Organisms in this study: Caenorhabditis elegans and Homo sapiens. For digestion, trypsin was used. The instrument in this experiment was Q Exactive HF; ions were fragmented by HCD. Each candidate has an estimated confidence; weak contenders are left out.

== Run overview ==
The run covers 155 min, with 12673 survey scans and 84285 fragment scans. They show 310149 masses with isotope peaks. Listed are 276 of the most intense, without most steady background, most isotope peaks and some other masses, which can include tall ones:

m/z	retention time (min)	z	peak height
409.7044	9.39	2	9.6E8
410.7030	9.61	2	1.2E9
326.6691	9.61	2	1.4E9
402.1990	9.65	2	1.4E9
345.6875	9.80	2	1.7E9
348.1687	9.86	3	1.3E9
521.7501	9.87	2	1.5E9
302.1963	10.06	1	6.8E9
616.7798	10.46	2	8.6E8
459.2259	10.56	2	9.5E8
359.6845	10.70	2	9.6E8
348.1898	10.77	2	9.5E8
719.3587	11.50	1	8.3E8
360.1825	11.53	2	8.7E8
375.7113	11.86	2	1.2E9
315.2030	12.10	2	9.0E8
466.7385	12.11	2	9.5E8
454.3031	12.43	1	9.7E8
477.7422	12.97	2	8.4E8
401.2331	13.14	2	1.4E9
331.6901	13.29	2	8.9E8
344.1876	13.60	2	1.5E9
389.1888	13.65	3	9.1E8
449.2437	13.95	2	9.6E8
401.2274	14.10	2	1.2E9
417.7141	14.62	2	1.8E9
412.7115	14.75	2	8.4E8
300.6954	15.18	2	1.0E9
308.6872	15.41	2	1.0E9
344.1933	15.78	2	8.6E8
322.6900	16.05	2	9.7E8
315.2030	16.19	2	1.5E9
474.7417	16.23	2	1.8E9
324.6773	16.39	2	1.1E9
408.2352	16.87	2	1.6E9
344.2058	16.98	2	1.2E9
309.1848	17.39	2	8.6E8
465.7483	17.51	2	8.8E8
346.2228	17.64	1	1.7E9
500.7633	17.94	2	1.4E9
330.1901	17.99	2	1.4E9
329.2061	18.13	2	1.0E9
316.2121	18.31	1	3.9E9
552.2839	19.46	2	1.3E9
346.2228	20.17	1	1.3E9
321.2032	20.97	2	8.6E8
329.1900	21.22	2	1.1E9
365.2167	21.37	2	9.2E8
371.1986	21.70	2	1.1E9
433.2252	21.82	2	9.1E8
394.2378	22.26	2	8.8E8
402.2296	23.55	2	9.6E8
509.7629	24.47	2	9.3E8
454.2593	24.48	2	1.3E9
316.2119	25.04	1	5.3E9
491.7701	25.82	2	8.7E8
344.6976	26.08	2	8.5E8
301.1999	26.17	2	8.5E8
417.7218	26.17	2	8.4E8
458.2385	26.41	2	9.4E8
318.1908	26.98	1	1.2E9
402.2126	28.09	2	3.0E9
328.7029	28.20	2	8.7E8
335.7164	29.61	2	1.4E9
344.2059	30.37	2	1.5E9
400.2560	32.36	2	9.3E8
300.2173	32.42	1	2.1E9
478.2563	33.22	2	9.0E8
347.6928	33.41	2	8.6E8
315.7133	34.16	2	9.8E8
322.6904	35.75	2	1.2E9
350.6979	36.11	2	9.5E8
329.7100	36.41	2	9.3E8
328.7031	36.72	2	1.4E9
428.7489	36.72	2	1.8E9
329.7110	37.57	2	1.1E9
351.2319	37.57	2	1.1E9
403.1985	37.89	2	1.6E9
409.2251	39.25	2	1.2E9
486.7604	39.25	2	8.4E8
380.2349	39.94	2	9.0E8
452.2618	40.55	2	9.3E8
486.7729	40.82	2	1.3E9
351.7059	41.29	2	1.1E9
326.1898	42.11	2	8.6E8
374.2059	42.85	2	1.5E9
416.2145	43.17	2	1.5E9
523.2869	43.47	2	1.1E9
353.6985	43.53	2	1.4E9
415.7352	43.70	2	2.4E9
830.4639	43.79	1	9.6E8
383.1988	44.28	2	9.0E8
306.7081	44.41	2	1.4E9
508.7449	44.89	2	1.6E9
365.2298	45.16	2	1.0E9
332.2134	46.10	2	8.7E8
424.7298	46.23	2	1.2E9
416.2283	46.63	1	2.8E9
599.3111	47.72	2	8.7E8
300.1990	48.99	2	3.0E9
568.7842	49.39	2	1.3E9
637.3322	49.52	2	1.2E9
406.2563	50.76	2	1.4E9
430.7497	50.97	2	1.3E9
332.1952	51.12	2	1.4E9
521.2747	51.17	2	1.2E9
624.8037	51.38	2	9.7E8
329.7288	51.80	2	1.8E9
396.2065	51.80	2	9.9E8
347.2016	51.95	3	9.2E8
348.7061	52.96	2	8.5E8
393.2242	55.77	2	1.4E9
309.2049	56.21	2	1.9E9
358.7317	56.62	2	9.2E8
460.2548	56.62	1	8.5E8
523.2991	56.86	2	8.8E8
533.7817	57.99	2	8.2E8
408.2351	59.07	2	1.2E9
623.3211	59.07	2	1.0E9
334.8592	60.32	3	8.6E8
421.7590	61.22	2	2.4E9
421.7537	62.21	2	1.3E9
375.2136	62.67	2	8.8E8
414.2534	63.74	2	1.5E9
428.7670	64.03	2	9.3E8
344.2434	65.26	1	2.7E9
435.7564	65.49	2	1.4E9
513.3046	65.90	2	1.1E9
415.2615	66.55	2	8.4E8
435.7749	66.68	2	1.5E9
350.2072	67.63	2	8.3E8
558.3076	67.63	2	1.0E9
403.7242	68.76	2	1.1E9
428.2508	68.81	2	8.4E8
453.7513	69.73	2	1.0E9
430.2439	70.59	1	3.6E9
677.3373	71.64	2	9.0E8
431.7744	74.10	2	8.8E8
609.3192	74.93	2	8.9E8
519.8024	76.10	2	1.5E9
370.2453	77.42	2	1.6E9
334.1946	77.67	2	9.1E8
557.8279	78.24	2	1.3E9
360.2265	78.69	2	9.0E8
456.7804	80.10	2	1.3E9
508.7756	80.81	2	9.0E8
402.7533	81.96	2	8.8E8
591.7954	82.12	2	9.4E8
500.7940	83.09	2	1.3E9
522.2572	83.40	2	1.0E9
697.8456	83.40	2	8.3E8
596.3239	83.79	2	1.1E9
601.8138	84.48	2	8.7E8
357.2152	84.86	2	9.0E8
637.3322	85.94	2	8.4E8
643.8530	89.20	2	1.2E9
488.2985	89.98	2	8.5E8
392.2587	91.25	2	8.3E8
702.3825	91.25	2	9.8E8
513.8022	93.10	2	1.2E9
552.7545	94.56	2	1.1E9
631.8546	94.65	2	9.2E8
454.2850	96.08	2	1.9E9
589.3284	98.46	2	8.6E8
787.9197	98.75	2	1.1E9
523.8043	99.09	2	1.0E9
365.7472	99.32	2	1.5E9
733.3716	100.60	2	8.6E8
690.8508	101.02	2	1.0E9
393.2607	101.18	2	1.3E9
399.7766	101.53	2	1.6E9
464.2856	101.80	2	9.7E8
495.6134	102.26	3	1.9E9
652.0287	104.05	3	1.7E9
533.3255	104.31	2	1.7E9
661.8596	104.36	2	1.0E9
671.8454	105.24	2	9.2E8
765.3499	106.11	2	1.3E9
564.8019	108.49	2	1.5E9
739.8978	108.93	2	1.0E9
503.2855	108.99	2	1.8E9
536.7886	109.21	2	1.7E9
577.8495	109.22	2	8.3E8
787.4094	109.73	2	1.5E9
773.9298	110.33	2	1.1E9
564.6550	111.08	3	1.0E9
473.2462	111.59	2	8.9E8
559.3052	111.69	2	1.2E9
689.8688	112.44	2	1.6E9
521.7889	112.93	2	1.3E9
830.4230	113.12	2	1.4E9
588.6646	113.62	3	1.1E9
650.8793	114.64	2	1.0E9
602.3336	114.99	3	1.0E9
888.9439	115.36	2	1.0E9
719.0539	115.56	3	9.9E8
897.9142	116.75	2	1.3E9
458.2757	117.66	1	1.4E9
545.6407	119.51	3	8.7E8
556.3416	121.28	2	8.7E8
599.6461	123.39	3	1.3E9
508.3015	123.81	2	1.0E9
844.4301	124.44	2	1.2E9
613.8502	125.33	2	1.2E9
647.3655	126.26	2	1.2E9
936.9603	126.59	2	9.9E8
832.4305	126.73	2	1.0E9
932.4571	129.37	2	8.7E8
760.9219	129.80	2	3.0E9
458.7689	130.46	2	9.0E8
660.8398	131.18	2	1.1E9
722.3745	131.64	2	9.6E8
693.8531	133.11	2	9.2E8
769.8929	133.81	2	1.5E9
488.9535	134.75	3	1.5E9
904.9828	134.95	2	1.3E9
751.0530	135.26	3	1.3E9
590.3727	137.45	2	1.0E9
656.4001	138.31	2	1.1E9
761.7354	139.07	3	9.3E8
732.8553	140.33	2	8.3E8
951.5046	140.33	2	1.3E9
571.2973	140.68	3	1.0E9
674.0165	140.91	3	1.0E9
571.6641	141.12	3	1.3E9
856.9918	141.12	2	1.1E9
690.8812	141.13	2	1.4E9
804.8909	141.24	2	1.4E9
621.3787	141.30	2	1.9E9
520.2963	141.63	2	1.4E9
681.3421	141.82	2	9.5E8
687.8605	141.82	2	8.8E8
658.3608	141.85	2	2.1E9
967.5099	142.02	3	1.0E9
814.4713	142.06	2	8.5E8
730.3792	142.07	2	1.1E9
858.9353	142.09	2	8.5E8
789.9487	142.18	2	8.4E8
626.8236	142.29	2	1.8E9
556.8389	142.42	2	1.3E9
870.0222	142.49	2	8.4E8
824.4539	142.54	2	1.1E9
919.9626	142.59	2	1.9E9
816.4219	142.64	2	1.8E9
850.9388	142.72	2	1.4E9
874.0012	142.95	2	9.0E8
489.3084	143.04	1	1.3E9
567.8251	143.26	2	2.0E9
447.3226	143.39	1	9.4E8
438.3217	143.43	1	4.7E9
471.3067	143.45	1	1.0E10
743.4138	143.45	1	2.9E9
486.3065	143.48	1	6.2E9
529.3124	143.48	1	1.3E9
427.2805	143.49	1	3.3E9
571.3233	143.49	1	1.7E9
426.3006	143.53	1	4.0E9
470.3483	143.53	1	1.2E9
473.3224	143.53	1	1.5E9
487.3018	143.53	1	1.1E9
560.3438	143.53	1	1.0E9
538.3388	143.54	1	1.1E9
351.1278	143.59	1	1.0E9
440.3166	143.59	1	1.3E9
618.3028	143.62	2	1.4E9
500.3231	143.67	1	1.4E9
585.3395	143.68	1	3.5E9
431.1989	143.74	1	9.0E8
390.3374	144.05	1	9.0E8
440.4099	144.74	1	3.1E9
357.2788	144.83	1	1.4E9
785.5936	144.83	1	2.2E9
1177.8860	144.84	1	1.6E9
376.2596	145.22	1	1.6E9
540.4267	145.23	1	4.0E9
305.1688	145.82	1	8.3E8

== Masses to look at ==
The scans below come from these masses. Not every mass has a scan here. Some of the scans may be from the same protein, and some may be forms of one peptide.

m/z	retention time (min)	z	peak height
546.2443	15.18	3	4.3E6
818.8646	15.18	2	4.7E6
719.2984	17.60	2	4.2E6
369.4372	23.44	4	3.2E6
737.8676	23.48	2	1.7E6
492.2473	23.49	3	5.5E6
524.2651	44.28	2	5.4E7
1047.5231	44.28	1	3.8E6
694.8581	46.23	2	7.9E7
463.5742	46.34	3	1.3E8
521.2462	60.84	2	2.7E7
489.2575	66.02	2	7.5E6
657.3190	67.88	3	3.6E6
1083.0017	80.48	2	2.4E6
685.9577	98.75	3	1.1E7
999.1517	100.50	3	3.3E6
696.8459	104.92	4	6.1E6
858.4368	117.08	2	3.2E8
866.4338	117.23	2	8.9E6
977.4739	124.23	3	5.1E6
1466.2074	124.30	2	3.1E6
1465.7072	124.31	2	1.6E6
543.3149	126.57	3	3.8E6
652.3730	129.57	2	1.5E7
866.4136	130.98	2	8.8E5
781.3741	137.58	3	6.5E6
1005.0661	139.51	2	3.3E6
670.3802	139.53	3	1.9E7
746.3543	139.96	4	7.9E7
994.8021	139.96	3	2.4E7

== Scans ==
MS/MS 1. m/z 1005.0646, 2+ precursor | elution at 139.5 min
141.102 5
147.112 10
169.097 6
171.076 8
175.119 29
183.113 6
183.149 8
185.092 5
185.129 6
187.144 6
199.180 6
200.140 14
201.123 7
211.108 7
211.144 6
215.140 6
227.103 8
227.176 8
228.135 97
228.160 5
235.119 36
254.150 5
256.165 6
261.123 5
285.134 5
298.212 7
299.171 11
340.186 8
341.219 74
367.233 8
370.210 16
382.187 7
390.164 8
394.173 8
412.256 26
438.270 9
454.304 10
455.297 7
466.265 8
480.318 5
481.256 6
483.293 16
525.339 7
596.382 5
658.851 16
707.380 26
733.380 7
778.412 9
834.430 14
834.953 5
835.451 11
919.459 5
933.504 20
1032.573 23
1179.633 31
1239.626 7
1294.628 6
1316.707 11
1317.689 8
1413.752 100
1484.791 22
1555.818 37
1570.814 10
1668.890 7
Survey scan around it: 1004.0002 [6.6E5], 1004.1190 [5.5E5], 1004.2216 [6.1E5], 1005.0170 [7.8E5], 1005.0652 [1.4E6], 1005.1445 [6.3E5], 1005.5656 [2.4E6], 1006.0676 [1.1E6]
Match: INLIAAPHFVVTTQTLDR
Match confidence: 99%
Source protein: Eukaryotic translation initiation factor 2 subunit 1 (eif-2alpha, Q9BKU3)
Annotation:
1413.752,y(12)
228.135,b(2)
341.219,b(3)
1555.818,y(14)
235.119,PH internal
1179.633,y(10)
175.119,y(1)
412.256,NLIA internal
707.380,y(12)++
1032.573,y(9)
1484.791,y(13)
933.504,y(8)
658.851,y(11)++
200.140,a(2)
834.430,y(7)
1316.707,y(11)
454.304,b(4)
778.412,y(14)++
227.176,LI internal
1668.890,y(15)
382.187,PHF internal
201.123,VT internal
525.339,b(5)
733.380,y(6)
298.212,LIA internal
211.108,b(2)-NH3
215.140,TL internal
187.144,TL-CO internal
481.256,PHFV internal
199.180,LI-CO internal
185.129,IA internal
183.113,VT-H2O internal
256.165,IAA internal
169.097,AP internal
285.134,HF internal
141.102,AP-CO internal
834.953,y(15)++
596.382,b(6)

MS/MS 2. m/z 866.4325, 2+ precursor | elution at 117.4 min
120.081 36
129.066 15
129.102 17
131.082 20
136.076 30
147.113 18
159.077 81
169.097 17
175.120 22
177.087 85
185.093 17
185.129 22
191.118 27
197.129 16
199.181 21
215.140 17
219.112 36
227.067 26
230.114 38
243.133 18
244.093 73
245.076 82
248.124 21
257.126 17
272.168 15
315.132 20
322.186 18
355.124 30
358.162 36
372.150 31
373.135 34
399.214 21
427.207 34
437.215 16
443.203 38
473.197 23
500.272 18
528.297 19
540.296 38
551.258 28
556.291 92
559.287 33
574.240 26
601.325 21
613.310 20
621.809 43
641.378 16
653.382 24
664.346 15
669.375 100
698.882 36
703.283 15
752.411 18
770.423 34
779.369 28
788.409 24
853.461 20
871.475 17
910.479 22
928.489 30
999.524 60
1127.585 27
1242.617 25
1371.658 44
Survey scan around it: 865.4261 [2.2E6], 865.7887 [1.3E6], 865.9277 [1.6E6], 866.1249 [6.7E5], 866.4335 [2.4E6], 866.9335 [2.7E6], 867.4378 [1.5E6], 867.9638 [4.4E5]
Match: AFAH[Oxidation]LITTGAQDELASA
Match confidence: 70%
Source protein: Myosin regulatory light chain 1 (mlc-1, P19625) (or a close relative), if the peptide is right
Annotation:
669.375,b(6)
556.291,b(5)
177.087,y(2)
245.076,DE internal
159.077,y(2)-H2O
244.093,QD internal
999.524,b(10)
1371.658,b(13)
621.809,b(12)++
230.114,y(3)-H2O
443.203,b(4)
358.162,DEL internal
219.112,b(2)
120.081,imm(F)
770.423,b(7)
373.135,QDE internal
372.150,GAQD internal
355.124,QDE-H2O internal
928.489,b(9)
1127.585,b(11)
191.118,a(2)
227.067,DE-H2O internal
1242.617,b(12)
910.479,b(9)-H2O
185.129,LA internal
248.124,y(3)
853.461,b(8)-H2O
315.132,AQD internal
528.297,a(5)
243.133,EL internal
500.272,b(10)++
752.411,b(7)-H2O
215.140,IT internal
871.475,b(8)
257.126,GAQ internal
641.378,a(6)
197.129,IT-H2O internal
129.066,GA internal

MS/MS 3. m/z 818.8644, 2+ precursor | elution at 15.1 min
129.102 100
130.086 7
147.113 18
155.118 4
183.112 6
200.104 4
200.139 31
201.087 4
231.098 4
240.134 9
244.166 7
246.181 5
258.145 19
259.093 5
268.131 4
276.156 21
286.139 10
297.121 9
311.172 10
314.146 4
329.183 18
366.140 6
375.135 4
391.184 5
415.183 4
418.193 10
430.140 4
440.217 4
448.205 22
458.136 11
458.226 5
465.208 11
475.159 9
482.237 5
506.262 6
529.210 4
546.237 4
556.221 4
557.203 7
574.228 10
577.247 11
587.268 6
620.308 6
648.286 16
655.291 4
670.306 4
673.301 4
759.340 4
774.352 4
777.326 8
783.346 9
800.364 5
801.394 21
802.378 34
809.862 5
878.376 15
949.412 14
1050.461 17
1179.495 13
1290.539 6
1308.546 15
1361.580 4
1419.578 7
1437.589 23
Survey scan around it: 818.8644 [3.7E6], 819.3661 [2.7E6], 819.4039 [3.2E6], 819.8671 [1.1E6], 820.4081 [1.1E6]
Match: AKEEETATEAEGDEK
Match confidence: 99%
Source protein: Translocation protein SEC62 (sec-62, Q18093)
Annotation:
129.102,y(1)-H2O
200.139,b(2)
1437.589,y(13)
448.205,y(4)
276.156,y(2)
258.145,y(2)-H2O
147.113,y(1)
329.183,b(3)
1050.461,y(10)
648.286,y(6)
878.376,y(8)
1308.546,y(12)
949.412,y(9)
1179.495,y(11)
577.247,y(5)
311.172,b(3)-H2O
783.346,y(14)++
777.326,y(7)
1419.578,y(13)-H2O
130.086,y(1)-NH3
183.112,b(2)-NH3
1290.539,y(12)-H2O
587.268,b(5)
809.862,precursor-H2O++
458.226,b(4)
259.093,EE internal
391.184,y(3)
231.098,ET internal
440.217,b(4)-H2O
201.087,EA internal
1361.580,b(13)
670.306,b(6)-H2O

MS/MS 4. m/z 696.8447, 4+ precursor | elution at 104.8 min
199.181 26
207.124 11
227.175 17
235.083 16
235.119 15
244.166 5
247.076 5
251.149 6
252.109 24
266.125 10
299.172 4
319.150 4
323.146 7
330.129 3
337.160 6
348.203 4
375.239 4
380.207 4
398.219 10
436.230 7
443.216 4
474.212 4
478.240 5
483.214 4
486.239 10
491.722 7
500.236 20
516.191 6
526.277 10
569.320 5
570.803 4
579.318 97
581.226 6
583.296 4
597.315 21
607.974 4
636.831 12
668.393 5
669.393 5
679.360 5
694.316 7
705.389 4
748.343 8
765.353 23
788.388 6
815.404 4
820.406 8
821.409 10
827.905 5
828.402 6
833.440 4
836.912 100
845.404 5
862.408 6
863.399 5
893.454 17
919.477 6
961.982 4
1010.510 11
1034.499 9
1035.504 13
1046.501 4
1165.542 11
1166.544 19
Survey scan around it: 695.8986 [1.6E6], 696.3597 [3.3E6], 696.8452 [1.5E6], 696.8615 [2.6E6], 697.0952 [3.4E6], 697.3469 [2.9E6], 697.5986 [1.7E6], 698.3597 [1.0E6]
Match: NHAEELAPHLPTSDDPARELSETVR
Match confidence: 99%
Source protein: Proteasomal ubiquitin receptor ADRM1 homolog (rpn-13, Q09289)
Annotation:
836.912,y(15)++
579.318,y(10)++
252.109,b(2)
765.353,b(7)
500.236,b(9)++
893.454,y(16)++
235.083,b(2)-NH3
235.119,PH internal
636.831,y(11)++
1010.510,y(18)++
207.124,PH-CO internal
821.409,y(22)+++
748.343,b(14)-NH3++
323.146,b(3)
694.316,b(6)
491.722,b(9)-NH3++
516.191,PTSDD internal
862.408,b(8)
788.388,y(14)++
828.402,y(15)-NH3++
251.149,HL internal
581.226,b(5)
827.905,y(15)-H2O++
375.239,y(3)
443.216,AEEL internal
570.803,y(10)-NH3++
961.982,y(17)++
833.440,y(7)
348.203,PHL internal
330.129,AEE internal
Likely interfering peptide: LLMDVDESQLTK (2+, m/z 696.36): b(2) 227.175, y(7) 820.406, y(8) 919.477, y(9) 1034.499, y(10) 1165.542

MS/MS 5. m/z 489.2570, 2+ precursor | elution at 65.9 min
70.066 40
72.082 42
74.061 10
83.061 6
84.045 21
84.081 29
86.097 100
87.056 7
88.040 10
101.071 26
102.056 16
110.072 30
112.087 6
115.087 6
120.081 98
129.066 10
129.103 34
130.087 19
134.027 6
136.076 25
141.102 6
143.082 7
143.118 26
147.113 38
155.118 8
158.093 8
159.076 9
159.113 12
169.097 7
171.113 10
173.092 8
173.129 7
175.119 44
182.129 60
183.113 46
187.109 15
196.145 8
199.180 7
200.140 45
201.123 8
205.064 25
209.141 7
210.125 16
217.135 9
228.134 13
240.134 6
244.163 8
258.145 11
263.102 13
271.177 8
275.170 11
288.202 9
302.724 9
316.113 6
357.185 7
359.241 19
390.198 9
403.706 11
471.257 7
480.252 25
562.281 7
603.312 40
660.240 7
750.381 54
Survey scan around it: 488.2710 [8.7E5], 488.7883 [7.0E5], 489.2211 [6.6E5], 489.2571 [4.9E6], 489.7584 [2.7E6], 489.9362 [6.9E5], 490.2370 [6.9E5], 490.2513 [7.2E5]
Match: QVFDEAIR
Match confidence: 95%
Source protein: Ras-related protein ced-10 (ced-10, Q03206) (or a close relative)
Annotation:
86.097,imm(L/I)
120.081,imm(F)
750.381,y(6)
200.140,a(2)
175.119,y(1)
72.082,imm(V)
603.312,y(5)
101.071,a(1)
480.252,precursor-H2O++
84.045,imm(E-H2O)
359.241,y(3)
210.125,b(2)-H2O
102.056,imm(E)
263.102,FD internal
228.134,b(2)
88.040,imm(D)
288.202,y(2)
158.093,y(1)-NH3
271.177,y(2)-NH3
471.257,y(4)-NH3
112.087,imm(R-NH3)
316.113,DEA internal

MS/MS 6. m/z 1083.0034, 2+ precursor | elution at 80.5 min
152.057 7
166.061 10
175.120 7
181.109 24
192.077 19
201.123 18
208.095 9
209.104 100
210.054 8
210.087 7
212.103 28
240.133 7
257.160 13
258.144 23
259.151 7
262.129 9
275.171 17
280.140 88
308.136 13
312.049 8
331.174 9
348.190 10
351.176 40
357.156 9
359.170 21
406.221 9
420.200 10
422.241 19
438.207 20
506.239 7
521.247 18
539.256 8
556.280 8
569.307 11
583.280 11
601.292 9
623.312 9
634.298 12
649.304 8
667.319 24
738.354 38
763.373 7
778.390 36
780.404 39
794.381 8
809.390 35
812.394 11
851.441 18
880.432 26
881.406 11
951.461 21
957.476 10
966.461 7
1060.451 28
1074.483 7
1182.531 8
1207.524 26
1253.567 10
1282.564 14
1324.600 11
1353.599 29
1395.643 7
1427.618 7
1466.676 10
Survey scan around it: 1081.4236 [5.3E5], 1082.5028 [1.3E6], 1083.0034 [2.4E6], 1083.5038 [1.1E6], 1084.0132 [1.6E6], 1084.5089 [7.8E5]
Match: REEETQTADFPIEENVEK picked at isotope +1
Match confidence: 35%
Other possibilities: RDHSSDYQLRHDYAVM[Oxidation]R [10%]; REEETQTADFPIEEN[Deamidated]VEK [5%]
Source protein: Chitin synthase chs-1 (chs-1, G5ECD6), if the peptide is right
Annotation, assuming the first:
1060.451,b(9)
1207.524,b(10)
258.144,y(2)-H2O
957.476,y(8)
601.292,y(5)-NH3

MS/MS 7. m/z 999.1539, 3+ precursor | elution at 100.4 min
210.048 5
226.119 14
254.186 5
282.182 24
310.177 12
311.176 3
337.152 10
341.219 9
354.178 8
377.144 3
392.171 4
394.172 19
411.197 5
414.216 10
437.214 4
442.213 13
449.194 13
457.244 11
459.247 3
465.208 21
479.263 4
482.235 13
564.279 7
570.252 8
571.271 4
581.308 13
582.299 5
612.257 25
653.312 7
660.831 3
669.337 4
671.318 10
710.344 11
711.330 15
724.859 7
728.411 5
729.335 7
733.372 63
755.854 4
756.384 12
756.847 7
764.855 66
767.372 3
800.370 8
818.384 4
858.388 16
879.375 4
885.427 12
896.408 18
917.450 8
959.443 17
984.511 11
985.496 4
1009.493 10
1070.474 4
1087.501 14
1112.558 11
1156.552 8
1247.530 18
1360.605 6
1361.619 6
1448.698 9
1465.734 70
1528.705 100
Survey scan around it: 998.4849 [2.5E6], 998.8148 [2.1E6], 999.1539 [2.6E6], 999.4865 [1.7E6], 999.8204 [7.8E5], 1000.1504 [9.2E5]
Match: GEPLDEDEVKAMYKGKPPIEGGEVDYK picked at isotope +2
Match confidence: 60%
Source protein: Myosin regulatory light chain 1 (mlc-1, P19625) (or a close relative), if the peptide is right
Annotation:
896.408,y(8)
310.177,y(2)
710.344,y(6)
1009.493,y(9)
653.312,y(5)
879.375,y(8)-NH3
767.372,y(7)

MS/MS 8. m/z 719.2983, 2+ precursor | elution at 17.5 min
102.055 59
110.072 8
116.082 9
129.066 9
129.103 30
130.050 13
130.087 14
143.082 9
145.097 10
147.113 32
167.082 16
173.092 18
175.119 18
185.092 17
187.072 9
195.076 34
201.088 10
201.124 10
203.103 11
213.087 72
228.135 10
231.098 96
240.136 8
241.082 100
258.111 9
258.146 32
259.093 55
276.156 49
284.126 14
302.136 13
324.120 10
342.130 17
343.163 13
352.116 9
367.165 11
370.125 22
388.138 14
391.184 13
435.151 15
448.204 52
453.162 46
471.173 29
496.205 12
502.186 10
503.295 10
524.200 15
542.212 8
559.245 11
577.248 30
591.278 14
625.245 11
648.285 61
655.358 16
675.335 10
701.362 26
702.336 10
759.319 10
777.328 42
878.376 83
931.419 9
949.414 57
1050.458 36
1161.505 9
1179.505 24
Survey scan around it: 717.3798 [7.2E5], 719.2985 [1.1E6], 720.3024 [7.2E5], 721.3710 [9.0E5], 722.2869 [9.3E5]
Compared with scan 3, this peptide measures about 199.13 Da lighter. Shared peaks include that scan's y(4), y(5), y(6), y(7), y(8), y(9), y(10) and y(11). Moved by the same mass: that scan's b(4) to 259.093 (b(2) here), b(5) to 388.138 (b(3) here).
Match: EEETATEAEGDEK
Match confidence: 99%
Source protein: Translocation protein SEC62 (sec-62, Q18093)
Annotation:
241.082,b(2)-H2O
231.098,a(2)
878.376,y(8)
648.285,y(6)
102.055,a(1)
949.414,y(9)
259.093,b(2)
448.204,y(4)
276.156,y(2)
777.328,y(7)
1050.458,y(10)
147.113,y(1)
258.146,y(2)-H2O
577.248,y(5)
129.103,y(1)-H2O
471.173,b(4)-H2O
1179.505,y(11)
370.125,b(3)-H2O
173.092,TA internal
284.126,ETA-H2O internal
388.138,b(3)
130.087,y(1)-NH3
391.184,y(3)
302.136,ETA internal
145.097,TA-CO internal
759.319,y(7)-H2O
201.088,EA internal
187.072,EG internal
258.111,AEG internal
542.212,b(5)-H2O

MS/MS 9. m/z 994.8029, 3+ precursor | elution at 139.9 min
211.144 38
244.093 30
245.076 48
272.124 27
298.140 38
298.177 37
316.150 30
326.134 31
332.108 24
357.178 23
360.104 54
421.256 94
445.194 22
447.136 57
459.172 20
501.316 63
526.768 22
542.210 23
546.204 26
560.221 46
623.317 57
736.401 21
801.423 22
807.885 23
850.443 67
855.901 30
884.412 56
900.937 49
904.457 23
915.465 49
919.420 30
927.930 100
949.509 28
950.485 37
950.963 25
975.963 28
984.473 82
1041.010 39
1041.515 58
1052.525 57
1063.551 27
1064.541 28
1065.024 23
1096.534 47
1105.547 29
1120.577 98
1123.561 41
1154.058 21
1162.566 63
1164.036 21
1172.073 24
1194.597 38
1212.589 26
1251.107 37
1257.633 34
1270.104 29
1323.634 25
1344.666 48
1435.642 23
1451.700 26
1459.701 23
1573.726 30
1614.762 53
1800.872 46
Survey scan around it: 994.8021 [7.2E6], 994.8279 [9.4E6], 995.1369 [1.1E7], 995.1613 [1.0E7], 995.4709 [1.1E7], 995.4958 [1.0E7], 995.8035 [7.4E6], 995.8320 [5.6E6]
Match: LSDEDVDQLLSGHNDSHGNVNISDFVR
Match confidence: 99%
Source protein: Myosin-2 essential light chain (mlc-5, Q9XVI9)
Annotation:
927.930,y(17)++
1120.577,y(10)
421.256,y(3)
984.473,y(18)++
850.443,y(7)
1162.566,y(21)++
1041.515,y(19)++ isotope
447.136,SDED internal
623.317,y(5)
884.412,y(16)++
360.104,DED internal
245.076,DE internal
1344.666,y(12)
1096.534,y(20)-NH3++
560.221,b(5)
1041.010,y(19)++
298.140,b(3)-H2O
1257.633,y(11)
1573.726,y(14)
919.420,y(17)-NH3++
855.901,y(15)++
244.093,DQ internal
316.150,b(3)
975.963,y(18)-NH3++
949.509,y(8)
1063.551,y(9)
332.108,SDE internal
1459.701,y(13)
542.210,b(5)-H2O
357.178,DQL internal
445.194,b(4)
736.401,y(6)
459.172,DEDV internal

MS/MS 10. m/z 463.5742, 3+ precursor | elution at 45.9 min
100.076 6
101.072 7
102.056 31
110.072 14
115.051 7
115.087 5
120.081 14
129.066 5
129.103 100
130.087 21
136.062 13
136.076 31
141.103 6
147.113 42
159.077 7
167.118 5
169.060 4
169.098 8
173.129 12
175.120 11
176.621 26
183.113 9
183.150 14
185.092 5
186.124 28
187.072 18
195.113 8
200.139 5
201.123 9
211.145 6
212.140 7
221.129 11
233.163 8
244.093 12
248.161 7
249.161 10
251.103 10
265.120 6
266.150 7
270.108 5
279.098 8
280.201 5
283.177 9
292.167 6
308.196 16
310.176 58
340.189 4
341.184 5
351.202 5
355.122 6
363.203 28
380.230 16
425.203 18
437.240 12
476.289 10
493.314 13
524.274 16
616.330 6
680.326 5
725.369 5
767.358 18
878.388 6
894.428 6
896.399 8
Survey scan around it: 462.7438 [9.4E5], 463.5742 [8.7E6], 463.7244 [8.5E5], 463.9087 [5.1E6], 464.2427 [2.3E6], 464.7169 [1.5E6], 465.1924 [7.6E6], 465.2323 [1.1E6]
Match: GKPPIEGGEVDYK
Match confidence: 99%
Source protein: Myosin regulatory light chain 1 (mlc-1, P19625) (or a close relative)
Annotation:
129.103,y(1)-H2O
310.176,y(2)
147.113,y(1)
136.076,imm(Y)
102.056,imm(E)
186.124,b(2)
363.203,b(4)-NH3
130.087,y(1)-NH3
425.203,y(3)
187.072,EG internal
767.358,y(7)
524.274,y(4)
380.230,b(4)
308.196,PPI internal
183.150,PI-CO internal
493.314,b(5)
244.093,EGG internal
437.240,PPIE internal
251.103,DY-CO internal
476.289,b(5)-NH3
283.177,b(3)
896.399,y(8)
169.098,b(2)-NH3
195.113,PP internal
279.098,DY internal
159.077,EG-CO internal
115.051,GG internal
266.150,b(3)-NH3
878.388,y(8)-H2O
292.167,y(2)-H2O
211.145,PI internal
167.118,PP-CO internal
169.060,EG-H2O internal
340.189,b(7)++

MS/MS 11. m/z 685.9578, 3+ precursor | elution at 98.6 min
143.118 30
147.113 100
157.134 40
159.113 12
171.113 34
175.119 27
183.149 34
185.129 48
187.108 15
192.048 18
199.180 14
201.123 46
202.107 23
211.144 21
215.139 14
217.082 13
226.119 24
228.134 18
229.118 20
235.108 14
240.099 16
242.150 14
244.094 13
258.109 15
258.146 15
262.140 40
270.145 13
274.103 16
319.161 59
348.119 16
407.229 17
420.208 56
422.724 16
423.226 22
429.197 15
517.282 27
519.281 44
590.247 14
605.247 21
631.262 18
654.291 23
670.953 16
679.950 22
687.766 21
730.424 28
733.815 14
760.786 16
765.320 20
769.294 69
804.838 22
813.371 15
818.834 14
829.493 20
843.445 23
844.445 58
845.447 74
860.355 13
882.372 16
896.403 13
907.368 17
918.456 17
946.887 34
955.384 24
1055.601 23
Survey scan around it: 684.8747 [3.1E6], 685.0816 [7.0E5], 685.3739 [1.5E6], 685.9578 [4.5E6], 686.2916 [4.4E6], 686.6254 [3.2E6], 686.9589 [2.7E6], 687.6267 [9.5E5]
Match: unassigned

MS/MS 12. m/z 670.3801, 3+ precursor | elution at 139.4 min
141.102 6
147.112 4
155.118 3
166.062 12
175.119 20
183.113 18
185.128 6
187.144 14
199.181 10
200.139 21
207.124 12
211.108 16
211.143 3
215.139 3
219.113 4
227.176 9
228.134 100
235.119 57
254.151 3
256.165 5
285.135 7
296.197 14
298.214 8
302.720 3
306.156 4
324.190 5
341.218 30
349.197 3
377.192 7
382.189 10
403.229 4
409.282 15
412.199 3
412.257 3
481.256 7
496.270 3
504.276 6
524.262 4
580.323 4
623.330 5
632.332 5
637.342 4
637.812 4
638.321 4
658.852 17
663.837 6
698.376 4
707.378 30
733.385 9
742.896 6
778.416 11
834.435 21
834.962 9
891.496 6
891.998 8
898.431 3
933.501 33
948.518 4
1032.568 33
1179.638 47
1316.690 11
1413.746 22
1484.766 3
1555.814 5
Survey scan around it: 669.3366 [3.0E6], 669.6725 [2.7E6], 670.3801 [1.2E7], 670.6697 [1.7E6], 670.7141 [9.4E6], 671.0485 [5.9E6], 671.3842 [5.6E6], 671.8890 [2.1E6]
The same neutral mass as scan 1, at another charge and at about the same time. Shared peaks include that scan's y(11), y(11)++, y(12), y(12)++, y(13), y(14), y(14)++ and y(15)++.
Match: INLIAAPHFVVTTQTLDR
Match confidence: 99%
Source protein: Eukaryotic translation initiation factor 2 subunit 1 (eif-2alpha, Q9BKU3)
Annotation:
228.134,b(2)
235.119,PH internal
1179.638,y(10)
933.501,y(8)
1032.568,y(9)
341.218,b(3)
707.378,y(12)++
1413.746,y(12)
834.435,y(7)
200.139,a(2)
175.119,y(1)
658.852,y(11)++
211.108,b(2)-NH3
187.144,TL-CO internal
207.124,PH-CO internal
1316.690,y(11)
778.416,y(14)++
199.181,LI-CO internal
382.189,PHF internal
733.385,y(6)
227.176,LI internal
834.962,y(15)++
298.214,LIA internal
891.998,y(16)++ isotope
481.256,PHFV internal
285.135,HF internal
377.192,AAPH internal
891.496,y(16)++
504.276,y(4)
185.128,IA internal
742.896,y(13)++
256.165,IAA internal
1555.814,y(14)
324.190,b(3)-NH3
632.332,y(5)
580.323,PHFVV internal
948.518,y(17)++
403.229,y(3)
698.376,y(12)-H2O++
306.156,APH internal
1484.766,y(13)
215.139,TL internal
412.257,NLIA internal

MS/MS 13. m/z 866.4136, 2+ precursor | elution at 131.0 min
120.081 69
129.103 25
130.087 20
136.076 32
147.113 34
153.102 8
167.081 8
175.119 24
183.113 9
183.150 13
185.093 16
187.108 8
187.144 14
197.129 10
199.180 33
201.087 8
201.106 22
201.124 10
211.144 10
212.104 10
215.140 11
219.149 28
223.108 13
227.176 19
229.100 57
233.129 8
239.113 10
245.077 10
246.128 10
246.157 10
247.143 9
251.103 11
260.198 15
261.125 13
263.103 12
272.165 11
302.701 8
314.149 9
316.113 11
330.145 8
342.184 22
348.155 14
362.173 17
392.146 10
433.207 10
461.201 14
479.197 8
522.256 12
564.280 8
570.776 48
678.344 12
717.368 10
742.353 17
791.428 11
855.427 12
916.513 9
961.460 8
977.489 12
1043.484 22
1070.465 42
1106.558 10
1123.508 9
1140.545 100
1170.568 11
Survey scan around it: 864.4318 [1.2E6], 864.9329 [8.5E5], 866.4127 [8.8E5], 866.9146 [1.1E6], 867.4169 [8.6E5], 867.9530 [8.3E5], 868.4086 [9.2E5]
Match: VFDEASEVLGYDM[Oxidation]LK
Match confidence: 95%
Source protein: [acyl-carrier-protein] S-malonyltransferase (mcat-1, Q8ITY6)
Annotation:
120.081,imm(F)
147.113,y(1)
136.076,imm(Y)
219.149,a(2)
129.103,y(1)-H2O
130.087,y(1)-NH3
362.173,b(3)
742.353,y(6)
260.198,y(2)
678.344,y(6)-CH4SO
855.427,y(7)
522.256,y(4)
791.428,y(7)-CH4SO
316.113,DEA internal
1170.568,y(10)
392.146,FDE internal
247.143,b(2)
Likely interfering peptide: SYPMLPPNDVWGEAR (2+, m/z 866.41): y(1) 175.119, y(2) 246.157, b(2) 251.103, b(3) 348.155, b(4) 479.197, y(6) 717.368, y(9) 1043.484, y(10) 1140.545

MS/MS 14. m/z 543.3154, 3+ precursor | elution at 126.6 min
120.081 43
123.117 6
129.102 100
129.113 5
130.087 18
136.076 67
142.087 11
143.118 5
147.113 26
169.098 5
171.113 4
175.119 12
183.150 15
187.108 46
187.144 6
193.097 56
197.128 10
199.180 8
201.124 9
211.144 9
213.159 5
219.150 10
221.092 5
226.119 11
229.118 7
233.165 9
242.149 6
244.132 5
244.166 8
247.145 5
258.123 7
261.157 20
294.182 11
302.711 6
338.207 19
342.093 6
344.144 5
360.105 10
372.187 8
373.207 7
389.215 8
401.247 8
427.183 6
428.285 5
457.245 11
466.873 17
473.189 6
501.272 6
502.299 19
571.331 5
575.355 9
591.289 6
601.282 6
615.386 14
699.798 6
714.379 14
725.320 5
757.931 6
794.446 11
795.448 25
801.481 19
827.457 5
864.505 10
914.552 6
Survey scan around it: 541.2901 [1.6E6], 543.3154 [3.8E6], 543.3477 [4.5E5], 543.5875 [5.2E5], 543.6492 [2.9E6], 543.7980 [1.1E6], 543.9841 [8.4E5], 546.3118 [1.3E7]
Match: IKEDDLIK[Carboxymethyl]ILQNK
Match confidence: 75%
Source protein: Myosin regulatory light chain 1 (mlc-1, P19625) (or a close relative), if the peptide is right
Annotation:
129.102,y(1)-H2O
147.113,y(1)
261.157,y(2)
801.481,y(6)
502.299,y(4)
130.087,y(1)-NH3
615.386,y(5)
714.379,b(6)
360.105,EDD internal
389.215,y(3)
401.247,y(6)++
372.187,y(3)-NH3
342.093,EDD-H2O internal
473.189,EDDL internal
601.282,b(5)
914.552,y(7)
757.931,y(12)++
344.144,DDL internal
244.132,y(2)-NH3
827.457,b(7)

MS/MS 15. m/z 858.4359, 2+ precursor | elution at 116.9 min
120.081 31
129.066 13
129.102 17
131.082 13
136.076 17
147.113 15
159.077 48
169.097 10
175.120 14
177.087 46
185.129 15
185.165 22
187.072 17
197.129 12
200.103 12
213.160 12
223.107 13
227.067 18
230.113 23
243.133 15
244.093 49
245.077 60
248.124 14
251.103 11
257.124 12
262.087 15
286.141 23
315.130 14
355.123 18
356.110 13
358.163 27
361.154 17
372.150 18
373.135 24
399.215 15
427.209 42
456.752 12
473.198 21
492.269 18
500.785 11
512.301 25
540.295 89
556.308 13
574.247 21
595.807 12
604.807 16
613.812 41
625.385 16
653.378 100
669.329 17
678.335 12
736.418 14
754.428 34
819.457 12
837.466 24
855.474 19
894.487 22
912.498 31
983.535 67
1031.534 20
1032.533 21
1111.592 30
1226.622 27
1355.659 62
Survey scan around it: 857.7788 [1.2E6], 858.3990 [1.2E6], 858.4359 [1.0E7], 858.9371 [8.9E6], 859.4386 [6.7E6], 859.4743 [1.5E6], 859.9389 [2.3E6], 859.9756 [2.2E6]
Match: AFAHLITTGAQDELASA
Match confidence: 99%
Source protein: Myosin regulatory light chain 1 (mlc-1, P19625) (or a close relative)
Annotation:
653.378,b(6)
540.295,b(5)
983.535,b(10)
1355.659,b(13)
245.077,DE internal
244.093,QD internal
159.077,y(2)-H2O
177.087,y(2)
427.209,b(4)
613.812,b(12)++
754.428,b(7)
912.498,b(9)
120.081,imm(F)
1111.592,b(11)
1226.622,b(12)
358.163,DEL internal
512.301,a(5)
837.466,b(8)-H2O
373.135,QDE internal
230.113,y(3)-H2O
894.487,b(9)-H2O
855.474,b(8)
492.269,b(10)++
227.067,DE-H2O internal
372.150,GAQD internal
355.123,QDE-H2O internal
669.329,b(13)-H2O++
604.807,b(12)-H2O++
625.385,a(6)
399.215,a(4)
243.133,EL internal
185.129,LA internal
736.418,b(7)-H2O
315.130,AQD internal
248.124,y(3)
129.066,GA internal
678.335,b(13)++
456.752,b(9)++
200.103,AQ internal
257.124,GAQ internal

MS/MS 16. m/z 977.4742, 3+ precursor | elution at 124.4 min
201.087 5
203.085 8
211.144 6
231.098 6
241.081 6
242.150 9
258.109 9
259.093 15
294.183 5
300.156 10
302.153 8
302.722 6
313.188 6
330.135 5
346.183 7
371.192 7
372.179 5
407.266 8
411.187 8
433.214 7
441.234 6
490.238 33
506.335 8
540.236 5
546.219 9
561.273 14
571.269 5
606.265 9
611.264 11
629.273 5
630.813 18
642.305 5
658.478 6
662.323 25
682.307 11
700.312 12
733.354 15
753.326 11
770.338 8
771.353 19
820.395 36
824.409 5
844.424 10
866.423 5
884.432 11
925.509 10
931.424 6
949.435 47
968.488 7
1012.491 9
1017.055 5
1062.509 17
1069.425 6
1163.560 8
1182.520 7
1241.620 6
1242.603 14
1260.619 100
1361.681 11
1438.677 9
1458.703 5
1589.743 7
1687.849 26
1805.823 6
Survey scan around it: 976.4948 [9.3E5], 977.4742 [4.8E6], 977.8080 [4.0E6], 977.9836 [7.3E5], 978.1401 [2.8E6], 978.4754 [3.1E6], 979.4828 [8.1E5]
Match: EELGEAAAIQISENNTPTIESATAGSGGGR
Match confidence: 99%
Source protein: Retinol dehydrogenase 13 (dhs-24, Q9U1Y6)
Annotation:
1260.619,y(14)
949.435,y(11)
820.395,y(10)
490.238,y(6)
662.323,y(8)
771.353,b(8)
630.813,y(14)++
1062.509,y(12)
733.354,y(9)
259.093,b(2)
561.273,y(7)
1242.603,y(14)-H2O
700.312,b(7)
611.264,b(6)-H2O
682.307,b(7)-H2O
884.432,b(9)
1361.681,y(15)
300.156,ELG internal
1438.677,b(14)-NH3
242.150,IQ internal
1012.491,b(10)
258.109,GEA internal
411.187,b(4)-H2O
1163.560,y(13)
371.192,LGEA internal
346.183,y(4)
433.214,y(5)
1589.743,y(17)
313.188,AIQ internal
231.098,a(2)
931.424,y(11)-H2O
1805.823,y(19)
241.081,b(2)-H2O
441.234,PTIE internal
372.179,b(3)
1458.703,y(16)-NH3
629.273,b(6)
540.236,b(5)-H2O
866.423,b(9)-H2O
201.087,EA internal

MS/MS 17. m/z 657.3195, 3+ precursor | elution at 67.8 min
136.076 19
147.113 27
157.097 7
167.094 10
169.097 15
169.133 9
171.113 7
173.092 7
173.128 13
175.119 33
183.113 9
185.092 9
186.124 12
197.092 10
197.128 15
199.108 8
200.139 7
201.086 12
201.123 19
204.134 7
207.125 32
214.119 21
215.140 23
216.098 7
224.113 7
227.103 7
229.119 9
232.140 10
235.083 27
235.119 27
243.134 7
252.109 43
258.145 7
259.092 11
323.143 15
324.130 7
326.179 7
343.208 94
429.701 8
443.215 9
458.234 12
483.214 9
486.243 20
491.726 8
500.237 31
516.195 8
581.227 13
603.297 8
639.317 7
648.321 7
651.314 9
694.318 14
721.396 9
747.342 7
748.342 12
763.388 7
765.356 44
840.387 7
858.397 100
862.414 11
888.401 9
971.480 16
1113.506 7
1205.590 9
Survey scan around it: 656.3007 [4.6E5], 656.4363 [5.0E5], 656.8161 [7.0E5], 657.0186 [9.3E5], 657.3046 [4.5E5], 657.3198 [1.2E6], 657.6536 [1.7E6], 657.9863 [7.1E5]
Relative to scan 4, this peptide measures about 814.41 Da lighter. Shared peaks include that scan's b(2), b(3), b(5), b(6), b(7), b(8) and b(9)++. Moved by the same mass, divided by the ion's charge: that scan's y(15)++ to 429.701 (y(8)++ here), y(16)++ to 486.243 (y(9)++ here), y(18)++ to 603.297 (y(11)++ here).
Match: NHAEELAPHLPTSDDPAR
Match confidence: 99%
Source protein: Proteasomal ubiquitin receptor ADRM1 homolog (rpn-13, Q09289)
Annotation:
858.397,y(8)
343.208,y(3)
765.356,b(7)
252.109,b(2)
175.119,y(1)
207.125,PH-CO internal
500.237,b(9)++
235.119,PH internal
235.083,b(2)-NH3
215.140,EL-CO internal
486.243,y(9)++
971.480,y(9)
169.097,AP internal
323.143,b(3)
694.318,b(6)
581.227,b(5)
458.234,y(4)
201.086,AE internal
748.342,b(14)-NH3++
862.414,b(8)
259.092,EE internal
1205.590,y(11)
651.314,precursor-H2O+++
443.215,AEEL internal
199.108,PT internal
603.297,y(11)++
429.701,y(8)++
516.195,PTSDD internal
491.726,b(9)-NH3++
173.092,AE-CO internal
326.179,y(3)-NH3
171.113,PT-CO internal
224.113,a(2)
243.134,EL internal
747.342,b(7)-H2O
840.387,y(8)-H2O

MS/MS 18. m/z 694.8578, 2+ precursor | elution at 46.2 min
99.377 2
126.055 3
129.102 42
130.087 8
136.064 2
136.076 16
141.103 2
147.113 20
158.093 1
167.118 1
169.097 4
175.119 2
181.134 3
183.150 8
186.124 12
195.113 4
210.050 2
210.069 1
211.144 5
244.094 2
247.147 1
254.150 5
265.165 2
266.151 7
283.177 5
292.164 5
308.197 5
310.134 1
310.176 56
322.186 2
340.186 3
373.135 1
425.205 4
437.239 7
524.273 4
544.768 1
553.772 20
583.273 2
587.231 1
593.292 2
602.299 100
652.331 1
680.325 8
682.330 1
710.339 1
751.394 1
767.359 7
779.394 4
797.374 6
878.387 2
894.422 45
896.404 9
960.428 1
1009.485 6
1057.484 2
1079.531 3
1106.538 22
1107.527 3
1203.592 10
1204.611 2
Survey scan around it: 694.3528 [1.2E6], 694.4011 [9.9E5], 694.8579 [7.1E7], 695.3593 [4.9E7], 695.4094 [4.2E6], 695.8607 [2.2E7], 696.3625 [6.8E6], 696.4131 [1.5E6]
Same neutral mass as scan 10, in a different charge state and at about the same time. The peaks in common include scan 10's b(2), b(3), y(1), y(2), y(3), y(4), y(7) and y(8).
Match: GKPPIEGGEVDYK
Match confidence: 99%
Source protein: Myosin regulatory light chain 1 (mlc-1, P19625) (or a close relative)
Annotation:
602.299,y(11)++
310.176,y(2)
129.102,y(1)-H2O
1106.538,y(10)
147.113,y(1)
553.772,y(10)++
136.076,imm(Y)
186.124,b(2)
1203.592,y(11)
896.404,y(8)
183.150,PI-CO internal
130.087,y(1)-NH3
437.239,PPIE internal
266.151,b(3)-NH3
767.359,y(7)
1009.485,y(9)
308.197,PPI internal
211.144,PI internal
292.164,y(2)-H2O
283.177,b(3)
169.097,b(2)-NH3
524.273,y(4)
425.205,y(3)
195.113,PP internal
1079.531,b(11)
340.186,PIE internal
878.387,y(8)-H2O
583.273,PIEGGE internal
593.292,y(11)-H2O++
265.165,b(3)-H2O
244.094,EGG internal
373.135,EGGE internal
710.339,y(6)
167.118,PP-CO internal
544.768,y(10)-H2O++

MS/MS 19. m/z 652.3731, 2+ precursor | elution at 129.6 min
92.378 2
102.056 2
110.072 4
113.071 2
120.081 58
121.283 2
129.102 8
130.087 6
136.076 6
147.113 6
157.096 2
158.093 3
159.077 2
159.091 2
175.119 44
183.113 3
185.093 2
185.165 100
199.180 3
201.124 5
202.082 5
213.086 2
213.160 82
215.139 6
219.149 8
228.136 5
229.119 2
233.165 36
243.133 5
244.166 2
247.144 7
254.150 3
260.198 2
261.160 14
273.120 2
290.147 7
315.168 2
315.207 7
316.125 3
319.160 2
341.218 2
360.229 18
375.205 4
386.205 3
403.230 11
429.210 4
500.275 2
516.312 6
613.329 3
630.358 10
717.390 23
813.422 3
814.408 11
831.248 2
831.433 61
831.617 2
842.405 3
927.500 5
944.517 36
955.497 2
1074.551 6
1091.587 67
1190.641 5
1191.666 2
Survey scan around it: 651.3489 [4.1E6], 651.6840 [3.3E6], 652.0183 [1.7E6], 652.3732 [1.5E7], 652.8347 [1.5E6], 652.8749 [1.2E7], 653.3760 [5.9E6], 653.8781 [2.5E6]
Match: IVFLNSNIIDR
Match confidence: 99%
Source protein: Retinol dehydrogenase 13 (dhs-24, Q9U1Y6)
Annotation:
185.165,a(2)
213.160,b(2)
1091.587,y(9)
831.433,y(7)
120.081,imm(F)
175.119,y(1)
233.165,FL-CO internal
944.517,y(8)
717.390,y(6)
360.229,b(3)
261.160,FL internal
814.408,y(7)-NH3
403.230,y(3)
630.358,y(5)
219.149,VF-CO internal
247.144,VF internal
290.147,y(2)
1074.551,y(9)-NH3
516.312,y(4)
228.136,LN internal
202.082,NS internal
201.124,ID-CO internal
429.210,LNSN internal
375.205,FLN internal
813.422,y(7)-H2O
613.329,y(5)-NH3
386.205,y(3)-NH3
158.093,y(1)-NH3
316.125,NSN internal
229.119,ID internal
315.168,LNS internal
273.120,y(2)-NH3
341.218,NII internal

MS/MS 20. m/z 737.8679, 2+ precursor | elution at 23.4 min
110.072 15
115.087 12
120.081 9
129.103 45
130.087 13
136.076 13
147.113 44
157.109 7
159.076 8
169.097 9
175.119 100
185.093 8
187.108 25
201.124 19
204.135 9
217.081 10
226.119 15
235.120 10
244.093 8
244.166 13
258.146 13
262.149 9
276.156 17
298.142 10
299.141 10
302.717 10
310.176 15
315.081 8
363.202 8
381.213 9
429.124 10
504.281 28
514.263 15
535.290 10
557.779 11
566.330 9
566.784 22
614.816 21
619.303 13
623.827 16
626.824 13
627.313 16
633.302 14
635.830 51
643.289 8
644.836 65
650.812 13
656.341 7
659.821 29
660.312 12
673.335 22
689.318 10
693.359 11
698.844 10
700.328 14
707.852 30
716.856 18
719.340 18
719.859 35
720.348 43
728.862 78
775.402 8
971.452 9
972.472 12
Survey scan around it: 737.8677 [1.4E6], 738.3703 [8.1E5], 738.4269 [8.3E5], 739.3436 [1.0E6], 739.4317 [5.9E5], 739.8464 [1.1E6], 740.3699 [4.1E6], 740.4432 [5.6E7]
Match: ADLREDRDTVER
Match confidence: 90%
Source protein: Ras-related protein ced-10 (ced-10, Q03206)
Annotation:
175.119,y(1)
728.862,precursor-H2O++
644.836,y(10)++
635.830,y(10)-H2O++
504.281,y(4)
514.263,DLRE internal
700.328,b(6)
619.303,y(5)
650.812,b(11)++
971.452,b(8)
159.076,a(2)
775.402,y(6)
157.109,y(1)-H2O

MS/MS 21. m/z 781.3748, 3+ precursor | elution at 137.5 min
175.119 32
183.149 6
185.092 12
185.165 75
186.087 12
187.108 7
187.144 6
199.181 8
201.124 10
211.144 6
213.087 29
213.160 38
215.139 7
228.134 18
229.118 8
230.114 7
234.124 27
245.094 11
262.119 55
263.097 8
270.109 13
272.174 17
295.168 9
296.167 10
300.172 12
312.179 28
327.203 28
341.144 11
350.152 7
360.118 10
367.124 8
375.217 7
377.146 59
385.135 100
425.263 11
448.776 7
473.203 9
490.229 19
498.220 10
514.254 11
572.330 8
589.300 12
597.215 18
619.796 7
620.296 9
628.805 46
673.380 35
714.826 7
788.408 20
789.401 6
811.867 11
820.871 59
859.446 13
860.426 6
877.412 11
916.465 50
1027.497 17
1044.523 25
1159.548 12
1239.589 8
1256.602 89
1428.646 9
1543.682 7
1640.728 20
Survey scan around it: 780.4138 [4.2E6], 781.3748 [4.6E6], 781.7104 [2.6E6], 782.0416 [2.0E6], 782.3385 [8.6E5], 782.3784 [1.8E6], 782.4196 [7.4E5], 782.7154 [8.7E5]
Match: VINFDLPDGDPDQGADTFIHR
Match confidence: 99%
Source protein: DEAD-box ATP-dependent RNA helicase rde-12 (rde-12, P90897)
Annotation:
385.135,PDGD internal
1256.602,y(11)
185.165,a(2)
820.871,y(15)++
377.146,NFD internal
262.119,NF internal
916.465,y(8)
628.805,y(11)++
213.160,b(2)
673.380,y(5)
175.119,y(1)
213.087,PD internal
327.203,b(3)
312.179,y(2)
234.124,NF-CO internal
1044.523,y(9)
1640.728,y(15)
788.408,y(6)
490.229,INFD internal
597.215,PDGDPD internal
228.134,IN internal
1027.497,y(9)-NH3
859.446,y(7)
270.109,PDG internal
185.092,PD-CO internal
1159.548,y(10)
186.087,QG internal
589.300,b(5)
341.144,PDQ internal
877.412,y(16)++
514.254,y(9)-NH3++
811.867,y(15)-H2O++
425.263,y(3)
201.124,DL-CO internal
1428.646,y(13)
620.296,y(11)-NH3++
1239.589,y(11)-NH3
572.330,y(4)
229.118,DL internal
714.826,y(13)++
619.796,y(11)-H2O++
1543.682,y(14)
211.144,LP internal
183.149,LP-CO internal

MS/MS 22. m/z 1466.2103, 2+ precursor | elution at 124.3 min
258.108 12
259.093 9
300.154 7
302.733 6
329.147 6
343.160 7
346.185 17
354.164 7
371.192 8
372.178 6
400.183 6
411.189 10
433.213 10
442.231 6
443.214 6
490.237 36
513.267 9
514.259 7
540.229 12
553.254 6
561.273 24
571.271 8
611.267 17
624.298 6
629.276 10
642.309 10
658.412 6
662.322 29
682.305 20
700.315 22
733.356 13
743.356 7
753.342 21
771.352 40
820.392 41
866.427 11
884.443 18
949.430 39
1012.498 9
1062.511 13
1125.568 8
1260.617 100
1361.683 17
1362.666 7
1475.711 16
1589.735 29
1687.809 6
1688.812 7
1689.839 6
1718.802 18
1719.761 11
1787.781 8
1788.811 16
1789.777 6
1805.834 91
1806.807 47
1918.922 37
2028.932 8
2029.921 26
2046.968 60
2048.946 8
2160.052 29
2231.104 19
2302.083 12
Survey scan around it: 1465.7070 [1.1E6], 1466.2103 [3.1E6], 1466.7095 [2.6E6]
Match: EELGEAAAIQISENNTPTIESATAGSGGGR picked at isotope +1
Match confidence: 99%
Source protein: Retinol dehydrogenase 13 (dhs-24, Q9U1Y6)
Annotation:
1260.617,y(14)
1805.834,y(19)
2046.968,y(21)
820.392,y(10)
771.352,b(8)
949.430,y(11)
1918.922,y(20)
490.237,y(6)
2160.052,y(22)
662.322,y(8)
1589.735,y(17)
2029.921,y(21)-NH3
561.273,y(7)
700.315,b(7)
753.342,b(8)-H2O
682.305,b(7)-H2O
2231.104,y(23)
1718.802,y(18)
884.443,b(9)
611.267,b(6)-H2O
1361.683,y(15)
346.185,y(4)
1475.711,y(16)
1788.811,y(19)-NH3
733.356,y(9)
1062.511,y(12)
258.108,GEA internal
2302.083,y(24)
540.229,b(5)-H2O
866.427,b(9)-H2O
411.189,b(4)-H2O
433.213,y(5)
629.276,b(6)
259.093,b(2)
1012.498,b(10)
2028.932,y(21)-H2O
1125.568,b(11)
371.192,LGEA internal
1787.781,y(19)-H2O
300.154,ELG internal
343.160,EAAA internal
354.164,b(3)-H2O
743.356,a(8)
372.178,b(3)
329.147,GEAA internal

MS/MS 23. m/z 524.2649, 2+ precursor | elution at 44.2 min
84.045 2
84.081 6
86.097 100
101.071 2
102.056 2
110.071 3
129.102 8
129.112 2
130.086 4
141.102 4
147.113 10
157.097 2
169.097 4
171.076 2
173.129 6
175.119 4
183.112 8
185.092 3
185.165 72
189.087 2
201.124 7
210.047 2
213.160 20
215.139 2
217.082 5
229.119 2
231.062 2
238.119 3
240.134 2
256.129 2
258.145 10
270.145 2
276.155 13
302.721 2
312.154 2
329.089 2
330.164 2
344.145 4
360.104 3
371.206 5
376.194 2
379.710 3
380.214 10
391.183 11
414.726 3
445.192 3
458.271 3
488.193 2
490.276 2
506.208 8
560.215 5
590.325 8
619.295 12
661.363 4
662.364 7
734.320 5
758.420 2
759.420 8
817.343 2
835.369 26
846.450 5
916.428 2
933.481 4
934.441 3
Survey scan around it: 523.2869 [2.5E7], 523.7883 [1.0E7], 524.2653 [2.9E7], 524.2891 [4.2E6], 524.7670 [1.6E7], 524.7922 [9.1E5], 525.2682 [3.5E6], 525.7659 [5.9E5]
Match: IVTDIDDEK
Match confidence: 99%
Source protein: Eukaryotic translation initiation factor 2 subunit 1 (eif-2alpha, Q9BKU3)
Annotation:
86.097,imm(L/I)
185.165,a(2)
835.369,y(7)
213.160,b(2)
276.155,y(2)
619.295,y(5)
391.183,y(3)
258.145,y(2)-H2O
147.113,y(1)
129.102,y(1)-H2O
506.208,y(4)
84.081,imm(K-NH3)
217.082,TD internal
734.320,y(6)
344.145,DID internal
130.086,y(1)-NH3
934.441,y(8)
360.104,DDE internal
445.192,TDID internal
102.056,imm(E)
330.164,TDI internal
231.062,DD internal
488.193,y(4)-H2O
312.154,TDI-H2O internal
84.045,imm(E-H2O)
189.087,TD-CO internal
916.428,y(8)-H2O
229.119,DI internal
Likely interfering peptide: LSSPATLNSR (2+, m/z 523.29): y(1) 175.119, b(2) 201.124, y(3) 376.194, y(5) 590.325, y(6) 661.363, y(7) 758.420

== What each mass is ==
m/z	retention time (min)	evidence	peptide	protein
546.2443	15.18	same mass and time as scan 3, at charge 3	AKEEETATEAEGDEK	sec-62
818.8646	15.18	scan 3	AKEEETATEAEGDEK	sec-62
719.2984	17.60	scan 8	EEETATEAEGDEK	sec-62
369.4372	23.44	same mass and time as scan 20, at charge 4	ADLREDRDTVER	ced-10
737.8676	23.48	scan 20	ADLREDRDTVER	ced-10
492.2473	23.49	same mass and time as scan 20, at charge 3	ADLREDRDTVER	ced-10
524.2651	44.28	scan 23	IVTDIDDEK	eif-2alpha
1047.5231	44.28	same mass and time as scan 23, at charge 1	IVTDIDDEK	eif-2alpha
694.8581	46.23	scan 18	GKPPIEGGEVDYK	mlc-1 (or a close relative)
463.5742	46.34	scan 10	GKPPIEGGEVDYK	mlc-1 (or a close relative)
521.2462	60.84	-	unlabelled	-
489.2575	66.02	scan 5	QVFDEAIR	ced-10 (or a close relative)
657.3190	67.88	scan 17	NHAEELAPHLPTSDDPAR	rpn-13
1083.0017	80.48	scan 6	REEETQTADFPIEENVEK picked at isotope +1 (only a guess)	chs-1, if the peptide is right
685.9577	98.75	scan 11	unlabelled	-
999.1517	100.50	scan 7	GEPLDEDEVKAMYKGKPPIEGGEVDYK picked at isotope +2 (uncertain)	mlc-1 (or a close relative), if the peptide is right
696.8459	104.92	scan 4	NHAEELAPHLPTSDDPARELSETVR	rpn-13
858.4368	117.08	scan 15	AFAHLITTGAQDELASA	mlc-1 (or a close relative)
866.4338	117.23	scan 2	AFAH[Oxidation]LITTGAQDELASA (uncertain)	mlc-1 (or a close relative), if the peptide is right
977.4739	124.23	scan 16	EELGEAAAIQISENNTPTIESATAGSGGGR	dhs-24
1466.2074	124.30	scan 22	EELGEAAAIQISENNTPTIESATAGSGGGR picked at isotope +1	dhs-24
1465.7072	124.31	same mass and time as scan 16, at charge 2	EELGEAAAIQISENNTPTIESATAGSGGGR	dhs-24
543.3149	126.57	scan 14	IKEDDLIK[Carboxymethyl]ILQNK (uncertain)	mlc-1 (or a close relative), if the peptide is right
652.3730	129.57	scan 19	IVFLNSNIIDR	dhs-24
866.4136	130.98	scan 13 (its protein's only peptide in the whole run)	VFDEASEVLGYDM[Oxidation]LK	mcat-1 (rests on one peptide)
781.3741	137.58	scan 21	VINFDLPDGDPDQGADTFIHR	rde-12
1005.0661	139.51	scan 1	INLIAAPHFVVTTQTLDR	eif-2alpha
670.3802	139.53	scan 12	INLIAAPHFVVTTQTLDR	eif-2alpha
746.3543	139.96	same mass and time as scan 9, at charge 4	LSDEDVDQLLSGHNDSHGNVNISDFVR	mlc-5
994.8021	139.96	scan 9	LSDEDVDQLLSGHNDSHGNVNISDFVR	mlc-5

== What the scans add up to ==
- Scans 1, 12 and 23: 2 peptides of Eukaryotic translation initiation factor 2 subunit 1 (eif-2alpha, Q9BKU3). These scans cover residues 223-240 and 273-281 of its 342 residues.
- Scans 3 and 8: 2 peptides of Translocation protein SEC62 (sec-62, Q18093). These scans cover residues 129-143 of its 364 residues.
- Scans 4 and 17: 2 peptides of Proteasomal ubiquitin receptor ADRM1 homolog (rpn-13, Q09289). These scans cover residues 263-287 of its 374 residues.
- Scans 5 and 20: 2 peptides of Ras-related protein ced-10 (ced-10, Q03206). These scans cover residues 117-128 and 167-174 of its 191 residues. 1 of the peptides could also come from a close relative.
- Scans 10, 15 and 18: 2 peptides of Myosin regulatory light chain 1 (mlc-1, P19625). These scans cover residues 141-170 of its 170 residues. Each could also come from a close relative. Scans 2, 7 and 14 may belong here too.
- Scans 16, 19 and 22: 2 peptides of Retinol dehydrogenase 13 (dhs-24, Q9U1Y6). These scans cover residues 183-193 and 347-376 of its 384 residues.